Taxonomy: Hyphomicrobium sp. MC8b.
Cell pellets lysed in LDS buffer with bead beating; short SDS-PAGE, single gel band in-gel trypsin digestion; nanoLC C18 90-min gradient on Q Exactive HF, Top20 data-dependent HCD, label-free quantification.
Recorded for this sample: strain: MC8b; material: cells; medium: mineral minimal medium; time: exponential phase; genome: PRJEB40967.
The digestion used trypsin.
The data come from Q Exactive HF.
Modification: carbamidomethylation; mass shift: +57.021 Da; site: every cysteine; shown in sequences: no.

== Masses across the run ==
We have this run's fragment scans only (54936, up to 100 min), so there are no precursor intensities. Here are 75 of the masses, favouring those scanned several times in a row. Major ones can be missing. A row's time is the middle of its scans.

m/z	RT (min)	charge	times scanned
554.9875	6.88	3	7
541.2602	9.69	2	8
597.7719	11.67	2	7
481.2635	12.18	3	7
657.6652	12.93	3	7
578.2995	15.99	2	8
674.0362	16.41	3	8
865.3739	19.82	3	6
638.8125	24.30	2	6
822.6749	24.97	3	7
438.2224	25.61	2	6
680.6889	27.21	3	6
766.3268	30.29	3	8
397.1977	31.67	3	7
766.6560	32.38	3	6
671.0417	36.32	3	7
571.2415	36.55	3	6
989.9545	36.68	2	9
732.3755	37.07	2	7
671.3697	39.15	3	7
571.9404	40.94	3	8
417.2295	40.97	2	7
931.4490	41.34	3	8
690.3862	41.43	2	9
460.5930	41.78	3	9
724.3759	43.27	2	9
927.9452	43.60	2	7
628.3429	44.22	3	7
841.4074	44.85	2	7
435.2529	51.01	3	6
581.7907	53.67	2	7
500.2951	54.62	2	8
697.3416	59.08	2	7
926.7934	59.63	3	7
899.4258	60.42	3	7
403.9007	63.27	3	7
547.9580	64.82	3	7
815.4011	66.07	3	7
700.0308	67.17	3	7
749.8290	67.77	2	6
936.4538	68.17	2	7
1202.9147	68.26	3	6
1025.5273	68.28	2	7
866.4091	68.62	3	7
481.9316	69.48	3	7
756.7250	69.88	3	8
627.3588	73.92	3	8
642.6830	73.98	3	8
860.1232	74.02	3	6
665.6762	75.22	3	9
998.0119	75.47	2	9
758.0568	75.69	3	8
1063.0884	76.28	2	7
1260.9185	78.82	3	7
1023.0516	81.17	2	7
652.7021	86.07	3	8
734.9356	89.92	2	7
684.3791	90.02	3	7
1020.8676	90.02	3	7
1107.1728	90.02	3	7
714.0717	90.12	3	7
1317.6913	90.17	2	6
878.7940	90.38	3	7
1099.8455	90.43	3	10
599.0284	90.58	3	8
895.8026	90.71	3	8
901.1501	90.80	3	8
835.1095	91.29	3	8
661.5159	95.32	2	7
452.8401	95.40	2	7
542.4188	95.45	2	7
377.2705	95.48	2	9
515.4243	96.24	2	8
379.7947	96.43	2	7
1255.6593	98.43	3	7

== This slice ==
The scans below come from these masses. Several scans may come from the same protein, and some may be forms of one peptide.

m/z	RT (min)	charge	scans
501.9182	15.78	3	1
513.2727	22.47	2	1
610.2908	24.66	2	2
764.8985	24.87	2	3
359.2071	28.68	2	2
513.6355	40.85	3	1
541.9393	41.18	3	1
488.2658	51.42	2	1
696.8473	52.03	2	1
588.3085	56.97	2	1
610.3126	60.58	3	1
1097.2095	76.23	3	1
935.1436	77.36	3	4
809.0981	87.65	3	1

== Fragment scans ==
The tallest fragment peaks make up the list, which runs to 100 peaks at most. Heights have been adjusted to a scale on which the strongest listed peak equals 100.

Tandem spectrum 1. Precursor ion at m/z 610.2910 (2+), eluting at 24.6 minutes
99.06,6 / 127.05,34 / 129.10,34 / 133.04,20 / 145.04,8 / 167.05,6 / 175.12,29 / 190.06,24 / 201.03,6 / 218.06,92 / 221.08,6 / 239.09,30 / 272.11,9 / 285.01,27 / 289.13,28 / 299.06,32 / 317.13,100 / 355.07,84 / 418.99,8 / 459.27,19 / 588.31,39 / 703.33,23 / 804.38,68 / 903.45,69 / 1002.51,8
Top candidate: CGVVTDENVAR
Certainty: confident
Lower-ranked matches: n/a
Source protein: Multifunctional fusion protein (aroK, A0A1I7NS25, Hyphomicrobium facile)
Ion assignments: 317.13 -> b3+, 218.06 -> b2+, 903.45 -> y8+, 804.38 -> y7+, 588.31 -> y5+, 175.12 -> y1+, 289.13 -> a3+, 190.06 -> a2+, 703.33 -> y6+, 133.04 -> a1+, 459.27 -> y4+, 1002.51 -> y9+

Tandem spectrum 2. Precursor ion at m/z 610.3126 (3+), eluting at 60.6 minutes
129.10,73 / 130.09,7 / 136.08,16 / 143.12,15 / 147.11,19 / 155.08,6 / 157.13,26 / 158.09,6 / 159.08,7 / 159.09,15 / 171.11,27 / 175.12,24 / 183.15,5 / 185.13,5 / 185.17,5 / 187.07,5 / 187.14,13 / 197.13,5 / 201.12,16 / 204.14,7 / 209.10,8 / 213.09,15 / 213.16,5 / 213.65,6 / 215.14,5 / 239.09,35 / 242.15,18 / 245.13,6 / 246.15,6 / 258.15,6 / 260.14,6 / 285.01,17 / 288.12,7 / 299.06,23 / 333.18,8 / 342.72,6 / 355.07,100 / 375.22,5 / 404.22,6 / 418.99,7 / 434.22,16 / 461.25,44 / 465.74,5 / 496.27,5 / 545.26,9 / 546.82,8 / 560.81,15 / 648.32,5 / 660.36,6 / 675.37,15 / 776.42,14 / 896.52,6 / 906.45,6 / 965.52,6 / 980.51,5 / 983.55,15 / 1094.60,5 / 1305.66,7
Top candidate: LAMAHPDIGFTLQTGEK
Certainty: confident
Lower-ranked matches: n/a
Source protein: DNA mismatch repair protein MutL (mutL, A0A1I7NLT6, Hyphomicrobium facile)
Ion assignments: 129.10 -> y1-H2O+, 157.13 -> a2+, 147.11 -> y1+, 434.22 -> y4+, 675.37 -> y6+, 776.42 -> y7+, 545.26 -> y5-NH3+, 333.18 -> y3+, 209.10 -> y4-NH3++, 1305.66 -> y12+, 130.09 -> y1-NH3+, 258.15 -> y2-H2O+, 906.45 -> b9+, 980.51 -> y9+, 185.13 -> b2+

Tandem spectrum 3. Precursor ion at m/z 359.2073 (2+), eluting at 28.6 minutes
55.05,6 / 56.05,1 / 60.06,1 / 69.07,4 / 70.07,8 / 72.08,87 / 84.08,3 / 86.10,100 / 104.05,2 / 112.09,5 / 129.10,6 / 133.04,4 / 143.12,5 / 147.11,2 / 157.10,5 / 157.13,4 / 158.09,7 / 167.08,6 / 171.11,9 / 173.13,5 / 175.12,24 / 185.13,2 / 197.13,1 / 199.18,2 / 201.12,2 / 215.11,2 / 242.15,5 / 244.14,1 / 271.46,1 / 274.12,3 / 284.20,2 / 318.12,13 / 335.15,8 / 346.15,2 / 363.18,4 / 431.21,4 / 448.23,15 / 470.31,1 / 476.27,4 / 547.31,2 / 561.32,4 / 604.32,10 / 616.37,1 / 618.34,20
Top candidate: IGAIMGR
Certainty: confident
Lower-ranked matches: n/a
Source protein: DNA mismatch repair protein MutL (mutL, A0A1I7NLT6, Hyphomicrobium facile)
Ion assignments: 86.10 -> immonium L/I, 175.12 -> y1+, 604.32 -> y6+, 171.11 -> b2+, 158.09 -> y1-NH3+, 143.12 -> a2+, 112.09 -> immonium R-NH3, 242.15 -> b3+, 363.18 -> y3+, 476.27 -> y4+, 157.13 -> internal-AI-CO, 547.31 -> y5+, 104.05 -> immonium M, 185.13 -> internal-AI, 346.15 -> y3-NH3+, 215.11 -> y2-NH3+

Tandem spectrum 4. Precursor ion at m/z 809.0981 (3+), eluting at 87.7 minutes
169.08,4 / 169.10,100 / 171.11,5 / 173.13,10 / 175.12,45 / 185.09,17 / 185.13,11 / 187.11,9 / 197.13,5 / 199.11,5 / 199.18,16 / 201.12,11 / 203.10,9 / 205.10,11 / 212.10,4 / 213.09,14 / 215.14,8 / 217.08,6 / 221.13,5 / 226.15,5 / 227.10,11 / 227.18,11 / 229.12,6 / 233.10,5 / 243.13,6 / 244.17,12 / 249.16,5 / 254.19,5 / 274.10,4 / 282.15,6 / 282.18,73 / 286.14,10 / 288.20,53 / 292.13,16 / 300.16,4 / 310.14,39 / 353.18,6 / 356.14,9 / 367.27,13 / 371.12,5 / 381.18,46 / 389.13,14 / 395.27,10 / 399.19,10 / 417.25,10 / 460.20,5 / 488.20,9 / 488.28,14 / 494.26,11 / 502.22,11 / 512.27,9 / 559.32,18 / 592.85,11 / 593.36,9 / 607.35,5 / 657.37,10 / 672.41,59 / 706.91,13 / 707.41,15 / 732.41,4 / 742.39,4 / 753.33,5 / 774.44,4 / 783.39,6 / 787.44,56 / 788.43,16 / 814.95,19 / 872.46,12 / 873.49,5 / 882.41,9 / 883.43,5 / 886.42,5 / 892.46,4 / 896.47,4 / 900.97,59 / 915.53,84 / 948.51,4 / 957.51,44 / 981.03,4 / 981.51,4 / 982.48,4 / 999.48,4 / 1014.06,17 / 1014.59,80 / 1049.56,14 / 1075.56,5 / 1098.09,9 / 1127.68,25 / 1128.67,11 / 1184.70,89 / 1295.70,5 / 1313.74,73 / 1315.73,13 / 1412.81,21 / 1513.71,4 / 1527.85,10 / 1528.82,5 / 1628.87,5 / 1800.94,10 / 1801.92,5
Top candidate: ETPALLGDTDIDGLVKDLAAELR
Certainty: confident
Lower-ranked matches: n/a
Source protein: a variant or close relative of DNA mismatch repair protein MutL (mutL, A0A1I7NLT6, Hyphomicrobium facile)
Ion assignments: 169.10 -> internal-PA, 1184.70 -> y11+, 915.53 -> y8+, 1014.59 -> y9+, 282.18 -> internal-PAL, 672.41 -> y6+, 900.97 -> y17++, 787.44 -> y7+, 288.20 -> y2+, 381.18 -> b4-H2O+, 175.12 -> y1+, 957.51 -> y18++, 310.14 -> b3-H2O+, 1127.68 -> y10+, 1412.81 -> y13+, 814.95 -> y15++, 559.32 -> y5+, 1014.06 -> y19++, 199.18 -> internal-LL-CO, 707.41 -> y13++ isotope, 389.13 -> internal-GDTD, 488.28 -> y4+, 1049.56 -> y20++, 213.09 -> b2-H2O+, 706.91 -> y13++, 872.46 -> y16++, 227.18 -> internal-LL, 201.12 -> internal-DI-CO, 494.26 -> b5-H2O+, 185.13 -> internal-AL, 592.85 -> y11++, 1800.94 -> y17+, 399.19 -> b4+, 395.27 -> internal-PALL, 1527.85 -> y14+, 286.14 -> internal-LGD, 417.25 -> y3+, 1098.09 -> y21++, 512.27 -> b5+, 203.10 -> a2+, 215.14 -> internal-EL-CO, 243.13 -> internal-EL, 229.12 -> internal-DI, 217.08 -> internal-DT, 1628.87 -> y15+, 171.11 -> internal-LG, 199.11 -> internal-TP, 607.35 -> b6-H2O+, 274.10 -> internal-GDT, 892.46 -> y17-NH3++, 948.51 -> y18-H2O++, 300.16 -> a3+, 732.41 -> y21+++

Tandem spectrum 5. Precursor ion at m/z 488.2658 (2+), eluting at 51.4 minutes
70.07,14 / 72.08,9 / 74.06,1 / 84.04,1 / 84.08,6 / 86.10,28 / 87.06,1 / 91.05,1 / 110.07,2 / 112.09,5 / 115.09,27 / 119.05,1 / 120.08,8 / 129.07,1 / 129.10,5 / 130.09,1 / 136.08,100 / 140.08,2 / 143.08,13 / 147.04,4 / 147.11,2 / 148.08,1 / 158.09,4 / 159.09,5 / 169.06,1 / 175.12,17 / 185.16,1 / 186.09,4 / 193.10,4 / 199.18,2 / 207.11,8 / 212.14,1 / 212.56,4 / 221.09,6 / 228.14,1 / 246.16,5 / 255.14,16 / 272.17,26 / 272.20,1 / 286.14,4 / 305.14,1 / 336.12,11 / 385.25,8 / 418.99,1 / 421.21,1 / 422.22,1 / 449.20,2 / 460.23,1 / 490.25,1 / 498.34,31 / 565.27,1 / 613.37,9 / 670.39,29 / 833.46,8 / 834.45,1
Top candidate: AAYGDLIPR
Certainty: confident
Lower-ranked matches: n/a
Source protein: DNA mismatch repair protein MutL (mutL, A0A1I7NLT6, Hyphomicrobium facile)
Ion assignments: 136.08 -> immonium Y, 498.34 -> y4+, 670.39 -> y6+, 86.10 -> immonium L/I, 115.09 -> a2+, 272.17 -> y2+, 175.12 -> y1+, 255.14 -> y2-NH3+, 70.07 -> immonium P, 143.08 -> b2+, 336.12 -> internal-YGD, 613.37 -> y5+, 385.25 -> y3+, 833.46 -> y7+, 221.09 -> internal-YG, 112.09 -> immonium R-NH3, 286.14 -> internal-GDL, 193.10 -> internal-YG-CO, 158.09 -> y1-NH3+, 449.20 -> internal-YGDL

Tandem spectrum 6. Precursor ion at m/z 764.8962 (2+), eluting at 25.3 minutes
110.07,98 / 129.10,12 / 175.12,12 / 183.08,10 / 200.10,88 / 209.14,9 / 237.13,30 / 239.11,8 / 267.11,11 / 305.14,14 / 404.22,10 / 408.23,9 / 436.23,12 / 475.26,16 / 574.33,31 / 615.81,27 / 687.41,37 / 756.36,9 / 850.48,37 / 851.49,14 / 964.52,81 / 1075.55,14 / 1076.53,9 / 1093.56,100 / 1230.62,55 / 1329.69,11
Top candidate: AQVHENYIVAQTR
Certainty: confident
Lower-ranked matches: n/a
Source protein: DNA mismatch repair protein MutL (mutL, A0A1I7NLT6, Hyphomicrobium facile)
Ion assignments: 1093.56 -> y9+, 110.07 -> immonium H, 200.10 -> b2+, 964.52 -> y8+, 1230.62 -> y10+, 687.41 -> y6+, 850.48 -> y7+, 574.33 -> y5+, 237.13 -> internal-VH, 615.81 -> y10++, 475.26 -> y4+, 1075.55 -> y9-H2O+, 175.12 -> y1+, 436.23 -> b4+, 1329.69 -> y11+, 267.11 -> internal-HE, 404.22 -> y3+, 183.08 -> b2-NH3+, 1076.53 -> y9-NH3+, 408.23 -> a4+, 209.14 -> internal-VH-CO, 239.11 -> internal-HE-CO

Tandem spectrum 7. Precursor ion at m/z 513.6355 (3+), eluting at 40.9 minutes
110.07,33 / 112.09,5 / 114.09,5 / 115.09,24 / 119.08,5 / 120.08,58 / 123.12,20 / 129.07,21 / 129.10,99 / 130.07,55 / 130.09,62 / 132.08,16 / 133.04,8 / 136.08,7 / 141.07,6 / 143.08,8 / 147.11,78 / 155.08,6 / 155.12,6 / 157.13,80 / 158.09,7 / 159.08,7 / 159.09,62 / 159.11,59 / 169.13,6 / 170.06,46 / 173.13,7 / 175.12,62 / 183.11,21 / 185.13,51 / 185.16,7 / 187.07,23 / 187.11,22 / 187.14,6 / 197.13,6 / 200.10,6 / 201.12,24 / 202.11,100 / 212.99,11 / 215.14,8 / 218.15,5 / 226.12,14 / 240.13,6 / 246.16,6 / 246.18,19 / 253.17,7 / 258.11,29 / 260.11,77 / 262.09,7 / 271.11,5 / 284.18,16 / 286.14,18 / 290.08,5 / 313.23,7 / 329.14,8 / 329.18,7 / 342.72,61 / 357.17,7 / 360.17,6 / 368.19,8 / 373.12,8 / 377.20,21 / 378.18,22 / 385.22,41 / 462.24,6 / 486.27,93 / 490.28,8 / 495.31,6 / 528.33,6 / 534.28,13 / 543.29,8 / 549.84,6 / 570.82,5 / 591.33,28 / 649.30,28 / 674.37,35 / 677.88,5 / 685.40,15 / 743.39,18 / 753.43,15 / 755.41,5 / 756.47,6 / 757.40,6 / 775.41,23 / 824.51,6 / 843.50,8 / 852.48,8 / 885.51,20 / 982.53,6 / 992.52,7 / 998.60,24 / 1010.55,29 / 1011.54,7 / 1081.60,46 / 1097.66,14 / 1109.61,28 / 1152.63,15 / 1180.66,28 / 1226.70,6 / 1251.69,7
Top candidate: IAAGEVIERPASVVK
Certainty: confident
Lower-ranked matches: n/a
Source protein: a variant or close relative of DNA mismatch repair protein MutL (mutL, A0A1I7NLT6, Hyphomicrobium facile)
Ion assignments: 129.10 -> y1-H2O+, 157.13 -> a2+, 147.11 -> y1+, 130.09 -> y1-NH3+, 185.13 -> b2+, 998.60 -> y9+, 885.51 -> y8+, 246.18 -> y2+, 1097.66 -> y10+, 173.13 -> y3++, 756.47 -> y7+, 1226.70 -> y11+, 112.09 -> immonium R-NH3, 677.88 -> y13++

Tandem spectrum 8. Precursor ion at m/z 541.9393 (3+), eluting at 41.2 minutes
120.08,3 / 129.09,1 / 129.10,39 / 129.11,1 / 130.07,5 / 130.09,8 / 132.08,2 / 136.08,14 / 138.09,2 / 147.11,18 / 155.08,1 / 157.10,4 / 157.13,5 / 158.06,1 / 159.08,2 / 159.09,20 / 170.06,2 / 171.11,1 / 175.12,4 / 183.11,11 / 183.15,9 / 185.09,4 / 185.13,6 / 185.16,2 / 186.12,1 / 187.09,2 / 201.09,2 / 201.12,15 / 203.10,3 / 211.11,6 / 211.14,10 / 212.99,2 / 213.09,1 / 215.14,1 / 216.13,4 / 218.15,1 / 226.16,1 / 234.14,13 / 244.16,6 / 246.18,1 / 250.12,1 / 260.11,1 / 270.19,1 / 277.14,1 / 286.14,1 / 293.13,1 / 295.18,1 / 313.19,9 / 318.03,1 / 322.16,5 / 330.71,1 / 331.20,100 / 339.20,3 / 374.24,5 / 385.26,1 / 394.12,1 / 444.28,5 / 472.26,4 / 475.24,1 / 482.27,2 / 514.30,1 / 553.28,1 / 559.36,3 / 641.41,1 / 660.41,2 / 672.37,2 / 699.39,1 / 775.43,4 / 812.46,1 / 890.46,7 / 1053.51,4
Top candidate: EVGVWYDDTGKGAVK
Certainty: confident
Lower-ranked matches: n/a
Source protein: Uncharacterized conserved protein, DUF2147 family (SAMN04488557_2897, A0A1I7NQP0, Hyphomicrobium facile)
Ion assignments: 129.10 -> y1-H2O+, 159.09 -> immonium W, 147.11 -> y1+, 201.12 -> a2+, 136.08 -> immonium Y, 130.09 -> y1-NH3+, 890.46 -> y9+, 211.11 -> b2-H2O+, 374.24 -> y4+, 1053.51 -> y10+, 775.43 -> y8+, 559.36 -> y6+, 660.41 -> y7+, 553.28 -> b5-H2O+, 330.71 -> y7++, 246.18 -> y2+, 394.12 -> internal-YDD, 286.14 -> b3+

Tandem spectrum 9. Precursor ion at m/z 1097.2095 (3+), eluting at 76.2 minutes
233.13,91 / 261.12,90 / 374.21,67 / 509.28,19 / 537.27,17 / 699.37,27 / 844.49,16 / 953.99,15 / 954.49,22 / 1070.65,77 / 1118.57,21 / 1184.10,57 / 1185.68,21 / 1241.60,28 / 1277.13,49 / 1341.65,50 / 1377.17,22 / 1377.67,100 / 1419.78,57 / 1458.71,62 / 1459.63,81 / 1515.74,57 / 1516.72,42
Top candidate: YPIYAEADMTIDSRDEPHDVIVTE(me)IINR
Certainty: doubtful
Lower-ranked matches: YPIYAEADMTIDSRDEPHD(me)VIVTEIINR (doubtful)
Source protein: Multifunctional fusion protein (aroK, A0A1I7NS25, Hyphomicrobium facile), if the peptide is right
Ion assignments, taking the likeliest candidate: 233.13 -> a2+, 261.12 -> b2+, 1070.65 -> y9+, 374.21 -> b3+, 1458.71 -> y25++, 1184.10 -> y20++, 1419.78 -> y12+, 1341.65 -> y23++, 1277.13 -> y22++, 1241.60 -> y21++, 1377.17 -> y24++, 954.49 -> y16++ isotope, 1185.68 -> y10+, 1118.57 -> y19++, 509.28 -> a4+, 537.27 -> b4+, 953.99 -> y16++

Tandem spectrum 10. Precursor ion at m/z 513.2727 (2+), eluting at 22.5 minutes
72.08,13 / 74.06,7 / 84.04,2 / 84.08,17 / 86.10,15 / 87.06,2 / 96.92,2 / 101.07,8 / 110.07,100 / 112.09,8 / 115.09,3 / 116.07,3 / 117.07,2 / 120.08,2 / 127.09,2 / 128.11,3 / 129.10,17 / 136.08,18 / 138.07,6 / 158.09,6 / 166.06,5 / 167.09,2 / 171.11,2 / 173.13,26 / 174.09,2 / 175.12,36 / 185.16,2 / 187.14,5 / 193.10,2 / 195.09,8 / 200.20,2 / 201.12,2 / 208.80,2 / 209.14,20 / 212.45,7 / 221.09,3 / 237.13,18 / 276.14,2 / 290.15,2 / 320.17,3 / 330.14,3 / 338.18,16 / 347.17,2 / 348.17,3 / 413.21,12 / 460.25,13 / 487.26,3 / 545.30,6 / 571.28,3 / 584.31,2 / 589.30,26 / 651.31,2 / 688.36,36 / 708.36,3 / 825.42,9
Top candidate: TVHVELGDR
Certainty: confident
Lower-ranked matches: n/a
Source protein: Multifunctional fusion protein (aroK, A0A1I7NS25, Hyphomicrobium facile)
Ion assignments: 110.07 -> immonium H, 688.36 -> y6+, 175.12 -> y1+, 589.30 -> y5+, 173.13 -> a2+, 338.18 -> b3+, 86.10 -> immonium L/I, 72.08 -> immonium V, 460.25 -> y4+, 413.21 -> y7++, 825.42 -> y7+, 112.09 -> immonium R-NH3, 74.06 -> a1+, 158.09 -> y1-NH3+, 571.28 -> y5-H2O+, 320.17 -> b3-H2O+, 330.14 -> y3-NH3+, 201.12 -> b2+, 347.17 -> y3+, 290.15 -> y2+, 84.04 -> immonium E-H2O, 171.11 -> internal-LG

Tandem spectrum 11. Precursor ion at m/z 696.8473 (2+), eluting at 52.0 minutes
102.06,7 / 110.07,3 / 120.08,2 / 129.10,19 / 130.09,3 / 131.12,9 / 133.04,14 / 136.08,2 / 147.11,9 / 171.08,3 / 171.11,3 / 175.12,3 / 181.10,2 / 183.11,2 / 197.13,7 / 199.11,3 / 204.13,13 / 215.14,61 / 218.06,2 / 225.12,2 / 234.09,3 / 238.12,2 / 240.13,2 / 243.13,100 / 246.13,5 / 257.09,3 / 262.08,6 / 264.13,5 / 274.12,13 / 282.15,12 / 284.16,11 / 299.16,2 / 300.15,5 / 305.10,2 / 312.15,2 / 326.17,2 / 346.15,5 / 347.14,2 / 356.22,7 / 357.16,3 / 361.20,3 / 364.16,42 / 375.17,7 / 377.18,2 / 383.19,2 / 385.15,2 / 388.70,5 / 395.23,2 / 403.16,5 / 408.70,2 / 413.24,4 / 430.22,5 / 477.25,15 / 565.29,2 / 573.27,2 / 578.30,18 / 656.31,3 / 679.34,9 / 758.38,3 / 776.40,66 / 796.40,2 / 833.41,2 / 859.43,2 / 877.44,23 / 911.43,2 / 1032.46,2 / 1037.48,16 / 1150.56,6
Top candidate: IEICTPTTLCGK
Certainty: confident
Lower-ranked matches: n/a
Source protein: Uncharacterized conserved protein, DUF2147 family (SAMN04488557_2897, A0A1I7NQP0, Hyphomicrobium facile)
Ion assignments: 243.13 -> b2+, 776.40 -> y7+, 215.14 -> a2+, 364.16 -> y3+, 877.44 -> y8+, 129.10 -> y1-H2O+, 578.30 -> y5+, 1037.48 -> y9+, 477.25 -> y4+, 133.04 -> immonium C(cam), 274.12 -> internal-IC, 204.13 -> y2+, 282.15 -> internal-TPT-H2O, 679.34 -> y6+, 147.11 -> y1+, 356.22 -> b3+, 375.17 -> internal-ICT, 102.06 -> immonium E, 1150.56 -> y10+, 262.08 -> internal-CT, 403.16 -> internal-EIC, 346.15 -> y3-H2O+, 300.15 -> internal-TPT, 388.70 -> y7++, 246.13 -> internal-IC-CO, 430.22 -> y8-H2O++, 413.24 -> internal-PTTL, 171.11 -> internal-TP-CO, 199.11 -> internal-TP, 234.09 -> internal-CT-CO, 130.09 -> y1-NH3+, 357.16 -> internal-ICT-H2O, 573.27 -> internal-PTTLC, 385.15 -> internal-EIC-H2O, 181.10 -> internal-TP-H2O, 347.14 -> y3-NH3+, 218.06 -> internal-CG, 859.43 -> y8-H2O+, 225.12 -> b2-H2O+

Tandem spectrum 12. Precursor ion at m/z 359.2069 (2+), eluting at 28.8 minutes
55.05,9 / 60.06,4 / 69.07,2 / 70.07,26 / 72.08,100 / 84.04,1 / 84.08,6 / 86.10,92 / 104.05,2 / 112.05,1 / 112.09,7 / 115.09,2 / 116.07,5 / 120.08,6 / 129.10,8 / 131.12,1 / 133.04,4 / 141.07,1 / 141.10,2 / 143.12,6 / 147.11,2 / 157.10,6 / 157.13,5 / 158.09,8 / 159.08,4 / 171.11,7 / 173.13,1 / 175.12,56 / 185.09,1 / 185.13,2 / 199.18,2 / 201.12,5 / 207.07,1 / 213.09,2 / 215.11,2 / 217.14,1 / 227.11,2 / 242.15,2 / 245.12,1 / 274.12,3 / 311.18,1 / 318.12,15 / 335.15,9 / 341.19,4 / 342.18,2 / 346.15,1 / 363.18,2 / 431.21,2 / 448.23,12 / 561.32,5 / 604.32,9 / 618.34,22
The same precursor as scan 3 and at about the same time. Recurring here: that scan's b2+, b3+, y1+, y3+ and y6+.
Top candidate: IGAIMGR
Certainty: fairly confident
Lower-ranked matches: n/a
Source protein: DNA mismatch repair protein MutL (mutL, A0A1I7NLT6, Hyphomicrobium facile)
Ion assignments: 86.10 -> immonium L/I, 175.12 -> y1+, 604.32 -> y6+, 158.09 -> y1-NH3+, 112.09 -> immonium R-NH3, 171.11 -> b2+, 143.12 -> a2+, 242.15 -> b3+, 104.05 -> immonium M, 363.18 -> y3+, 215.11 -> y2-NH3+, 346.15 -> y3-NH3+

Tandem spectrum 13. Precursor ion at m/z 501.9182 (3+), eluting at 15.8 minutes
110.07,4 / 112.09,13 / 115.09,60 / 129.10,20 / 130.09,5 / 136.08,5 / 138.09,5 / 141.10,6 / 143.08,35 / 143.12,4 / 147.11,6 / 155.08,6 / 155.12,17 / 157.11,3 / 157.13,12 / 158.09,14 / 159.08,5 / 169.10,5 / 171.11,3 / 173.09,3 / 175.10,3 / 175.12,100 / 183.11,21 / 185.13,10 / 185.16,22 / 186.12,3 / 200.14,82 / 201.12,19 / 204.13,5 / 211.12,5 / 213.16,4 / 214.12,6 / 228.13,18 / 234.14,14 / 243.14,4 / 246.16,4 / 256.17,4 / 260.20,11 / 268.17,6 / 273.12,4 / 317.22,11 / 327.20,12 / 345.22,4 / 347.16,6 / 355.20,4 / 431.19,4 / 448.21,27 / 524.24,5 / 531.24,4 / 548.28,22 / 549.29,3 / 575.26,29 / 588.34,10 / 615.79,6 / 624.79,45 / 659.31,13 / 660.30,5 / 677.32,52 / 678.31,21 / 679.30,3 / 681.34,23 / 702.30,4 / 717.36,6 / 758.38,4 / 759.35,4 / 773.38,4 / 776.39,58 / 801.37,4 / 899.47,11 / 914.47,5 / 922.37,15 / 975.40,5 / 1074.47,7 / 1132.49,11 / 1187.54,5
Top candidate: AAIVARDETETGDR
Certainty: confident
Lower-ranked matches: n/a
Source protein: Multifunctional fusion protein (aroK, A0A1I7NS25, Hyphomicrobium facile)
Ion assignments: 175.12 -> y1+, 115.09 -> a2+, 624.79 -> y11++, 143.08 -> b2+, 575.26 -> y10++, 448.21 -> y4+, 681.34 -> y12++, 185.16 -> internal-IV-CO, 922.37 -> y8+, 158.09 -> y1-NH3+, 112.09 -> immonium R-NH3, 157.13 -> internal-AI-CO, 1132.49 -> y10-NH3+, 185.13 -> internal-AI, 347.16 -> y3+, 615.79 -> y11-H2O++, 159.08 -> internal-TG, 213.16 -> internal-IV, 431.19 -> y4-NH3+, 143.12 -> internal-VA-CO, 256.17 -> b3+, 273.12 -> y2-NH3+, 157.11 -> y1-H2O+, 171.11 -> internal-VA

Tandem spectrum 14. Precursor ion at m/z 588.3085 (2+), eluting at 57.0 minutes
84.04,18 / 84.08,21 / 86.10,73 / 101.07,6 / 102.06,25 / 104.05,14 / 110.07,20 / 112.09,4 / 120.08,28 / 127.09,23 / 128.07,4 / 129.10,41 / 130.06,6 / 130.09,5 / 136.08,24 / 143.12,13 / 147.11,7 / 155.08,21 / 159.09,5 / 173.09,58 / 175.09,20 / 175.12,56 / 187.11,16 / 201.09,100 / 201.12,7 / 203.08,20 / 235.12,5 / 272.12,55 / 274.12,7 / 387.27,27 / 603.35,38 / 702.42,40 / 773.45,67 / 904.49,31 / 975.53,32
Top candidate: not identified

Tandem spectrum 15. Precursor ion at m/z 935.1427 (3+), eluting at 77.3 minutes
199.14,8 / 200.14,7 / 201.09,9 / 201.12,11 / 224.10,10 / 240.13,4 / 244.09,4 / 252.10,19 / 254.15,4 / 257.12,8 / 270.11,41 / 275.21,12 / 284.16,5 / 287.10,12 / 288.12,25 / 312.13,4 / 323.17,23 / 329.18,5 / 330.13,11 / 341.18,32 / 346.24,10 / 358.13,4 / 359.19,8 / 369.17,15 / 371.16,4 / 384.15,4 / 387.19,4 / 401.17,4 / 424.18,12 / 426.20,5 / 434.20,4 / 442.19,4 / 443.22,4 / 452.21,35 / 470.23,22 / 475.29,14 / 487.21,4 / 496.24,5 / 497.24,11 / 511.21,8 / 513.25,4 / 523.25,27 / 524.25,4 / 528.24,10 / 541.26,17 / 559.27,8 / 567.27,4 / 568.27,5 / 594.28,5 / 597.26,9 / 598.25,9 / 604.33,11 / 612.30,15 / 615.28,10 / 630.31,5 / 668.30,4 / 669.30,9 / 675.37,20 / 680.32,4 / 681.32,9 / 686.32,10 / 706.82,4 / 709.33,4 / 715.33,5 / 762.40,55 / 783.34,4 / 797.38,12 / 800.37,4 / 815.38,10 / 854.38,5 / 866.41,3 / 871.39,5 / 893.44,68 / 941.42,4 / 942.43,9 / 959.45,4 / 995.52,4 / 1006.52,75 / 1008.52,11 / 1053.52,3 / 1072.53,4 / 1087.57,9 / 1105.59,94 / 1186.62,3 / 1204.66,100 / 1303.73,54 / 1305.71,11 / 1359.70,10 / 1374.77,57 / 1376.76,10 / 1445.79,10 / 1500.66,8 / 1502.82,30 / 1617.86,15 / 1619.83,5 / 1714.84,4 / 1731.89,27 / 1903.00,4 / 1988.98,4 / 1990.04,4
Top candidate: unassigned

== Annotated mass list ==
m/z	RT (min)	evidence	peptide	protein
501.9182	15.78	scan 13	AAIVARDETETGDR	aroK
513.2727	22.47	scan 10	TVHVELGDR	aroK
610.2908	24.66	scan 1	CGVVTDENVAR	aroK
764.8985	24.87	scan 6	AQVHENYIVAQTR	mutL
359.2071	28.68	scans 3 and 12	IGAIMGR	mutL
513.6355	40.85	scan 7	IAAGEVIERPASVVK	a variant or close relative of mutL
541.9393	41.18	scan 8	EVGVWYDDTGKGAVK	Uncharacterized conserved protein, DUF2147 family (A0A1I7NQP0)
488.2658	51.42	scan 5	AAYGDLIPR	mutL
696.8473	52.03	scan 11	IEICTPTTLCGK	Uncharacterized conserved protein, DUF2147 family (A0A1I7NQP0)
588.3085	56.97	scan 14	unknown	-
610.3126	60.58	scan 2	LAMAHPDIGFTLQTGEK	mutL
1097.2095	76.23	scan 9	YPIYAEADMTIDSRDEPHDVIVTE(me)IINR (only a guess)	aroK, if the peptide is right
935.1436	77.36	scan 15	unknown	-
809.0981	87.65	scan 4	ETPALLGDTDIDGLVKDLAAELR	a variant or close relative of mutL

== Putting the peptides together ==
- Scans 1, 10 and 13: 3 peptides of Multifunctional fusion protein (aroK, A0A1I7NS25, Hyphomicrobium facile). These scans cover residues 253-261, 288-298 and 478-491 of its 618 residues. Scan 9 may belong here too.
- Scans 2, 3, 4, 5, 6, 7 and 12: 6 peptides of DNA mismatch repair protein MutL (mutL, A0A1I7NLT6, Hyphomicrobium facile) or of its close relatives.
- Scans 8 and 11: 2 peptides of Uncharacterized conserved protein, DUF2147 family (SAMN04488557_2897, A0A1I7NQP0, Hyphomicrobium facile). These scans cover residues 45-71 of its 237 residues.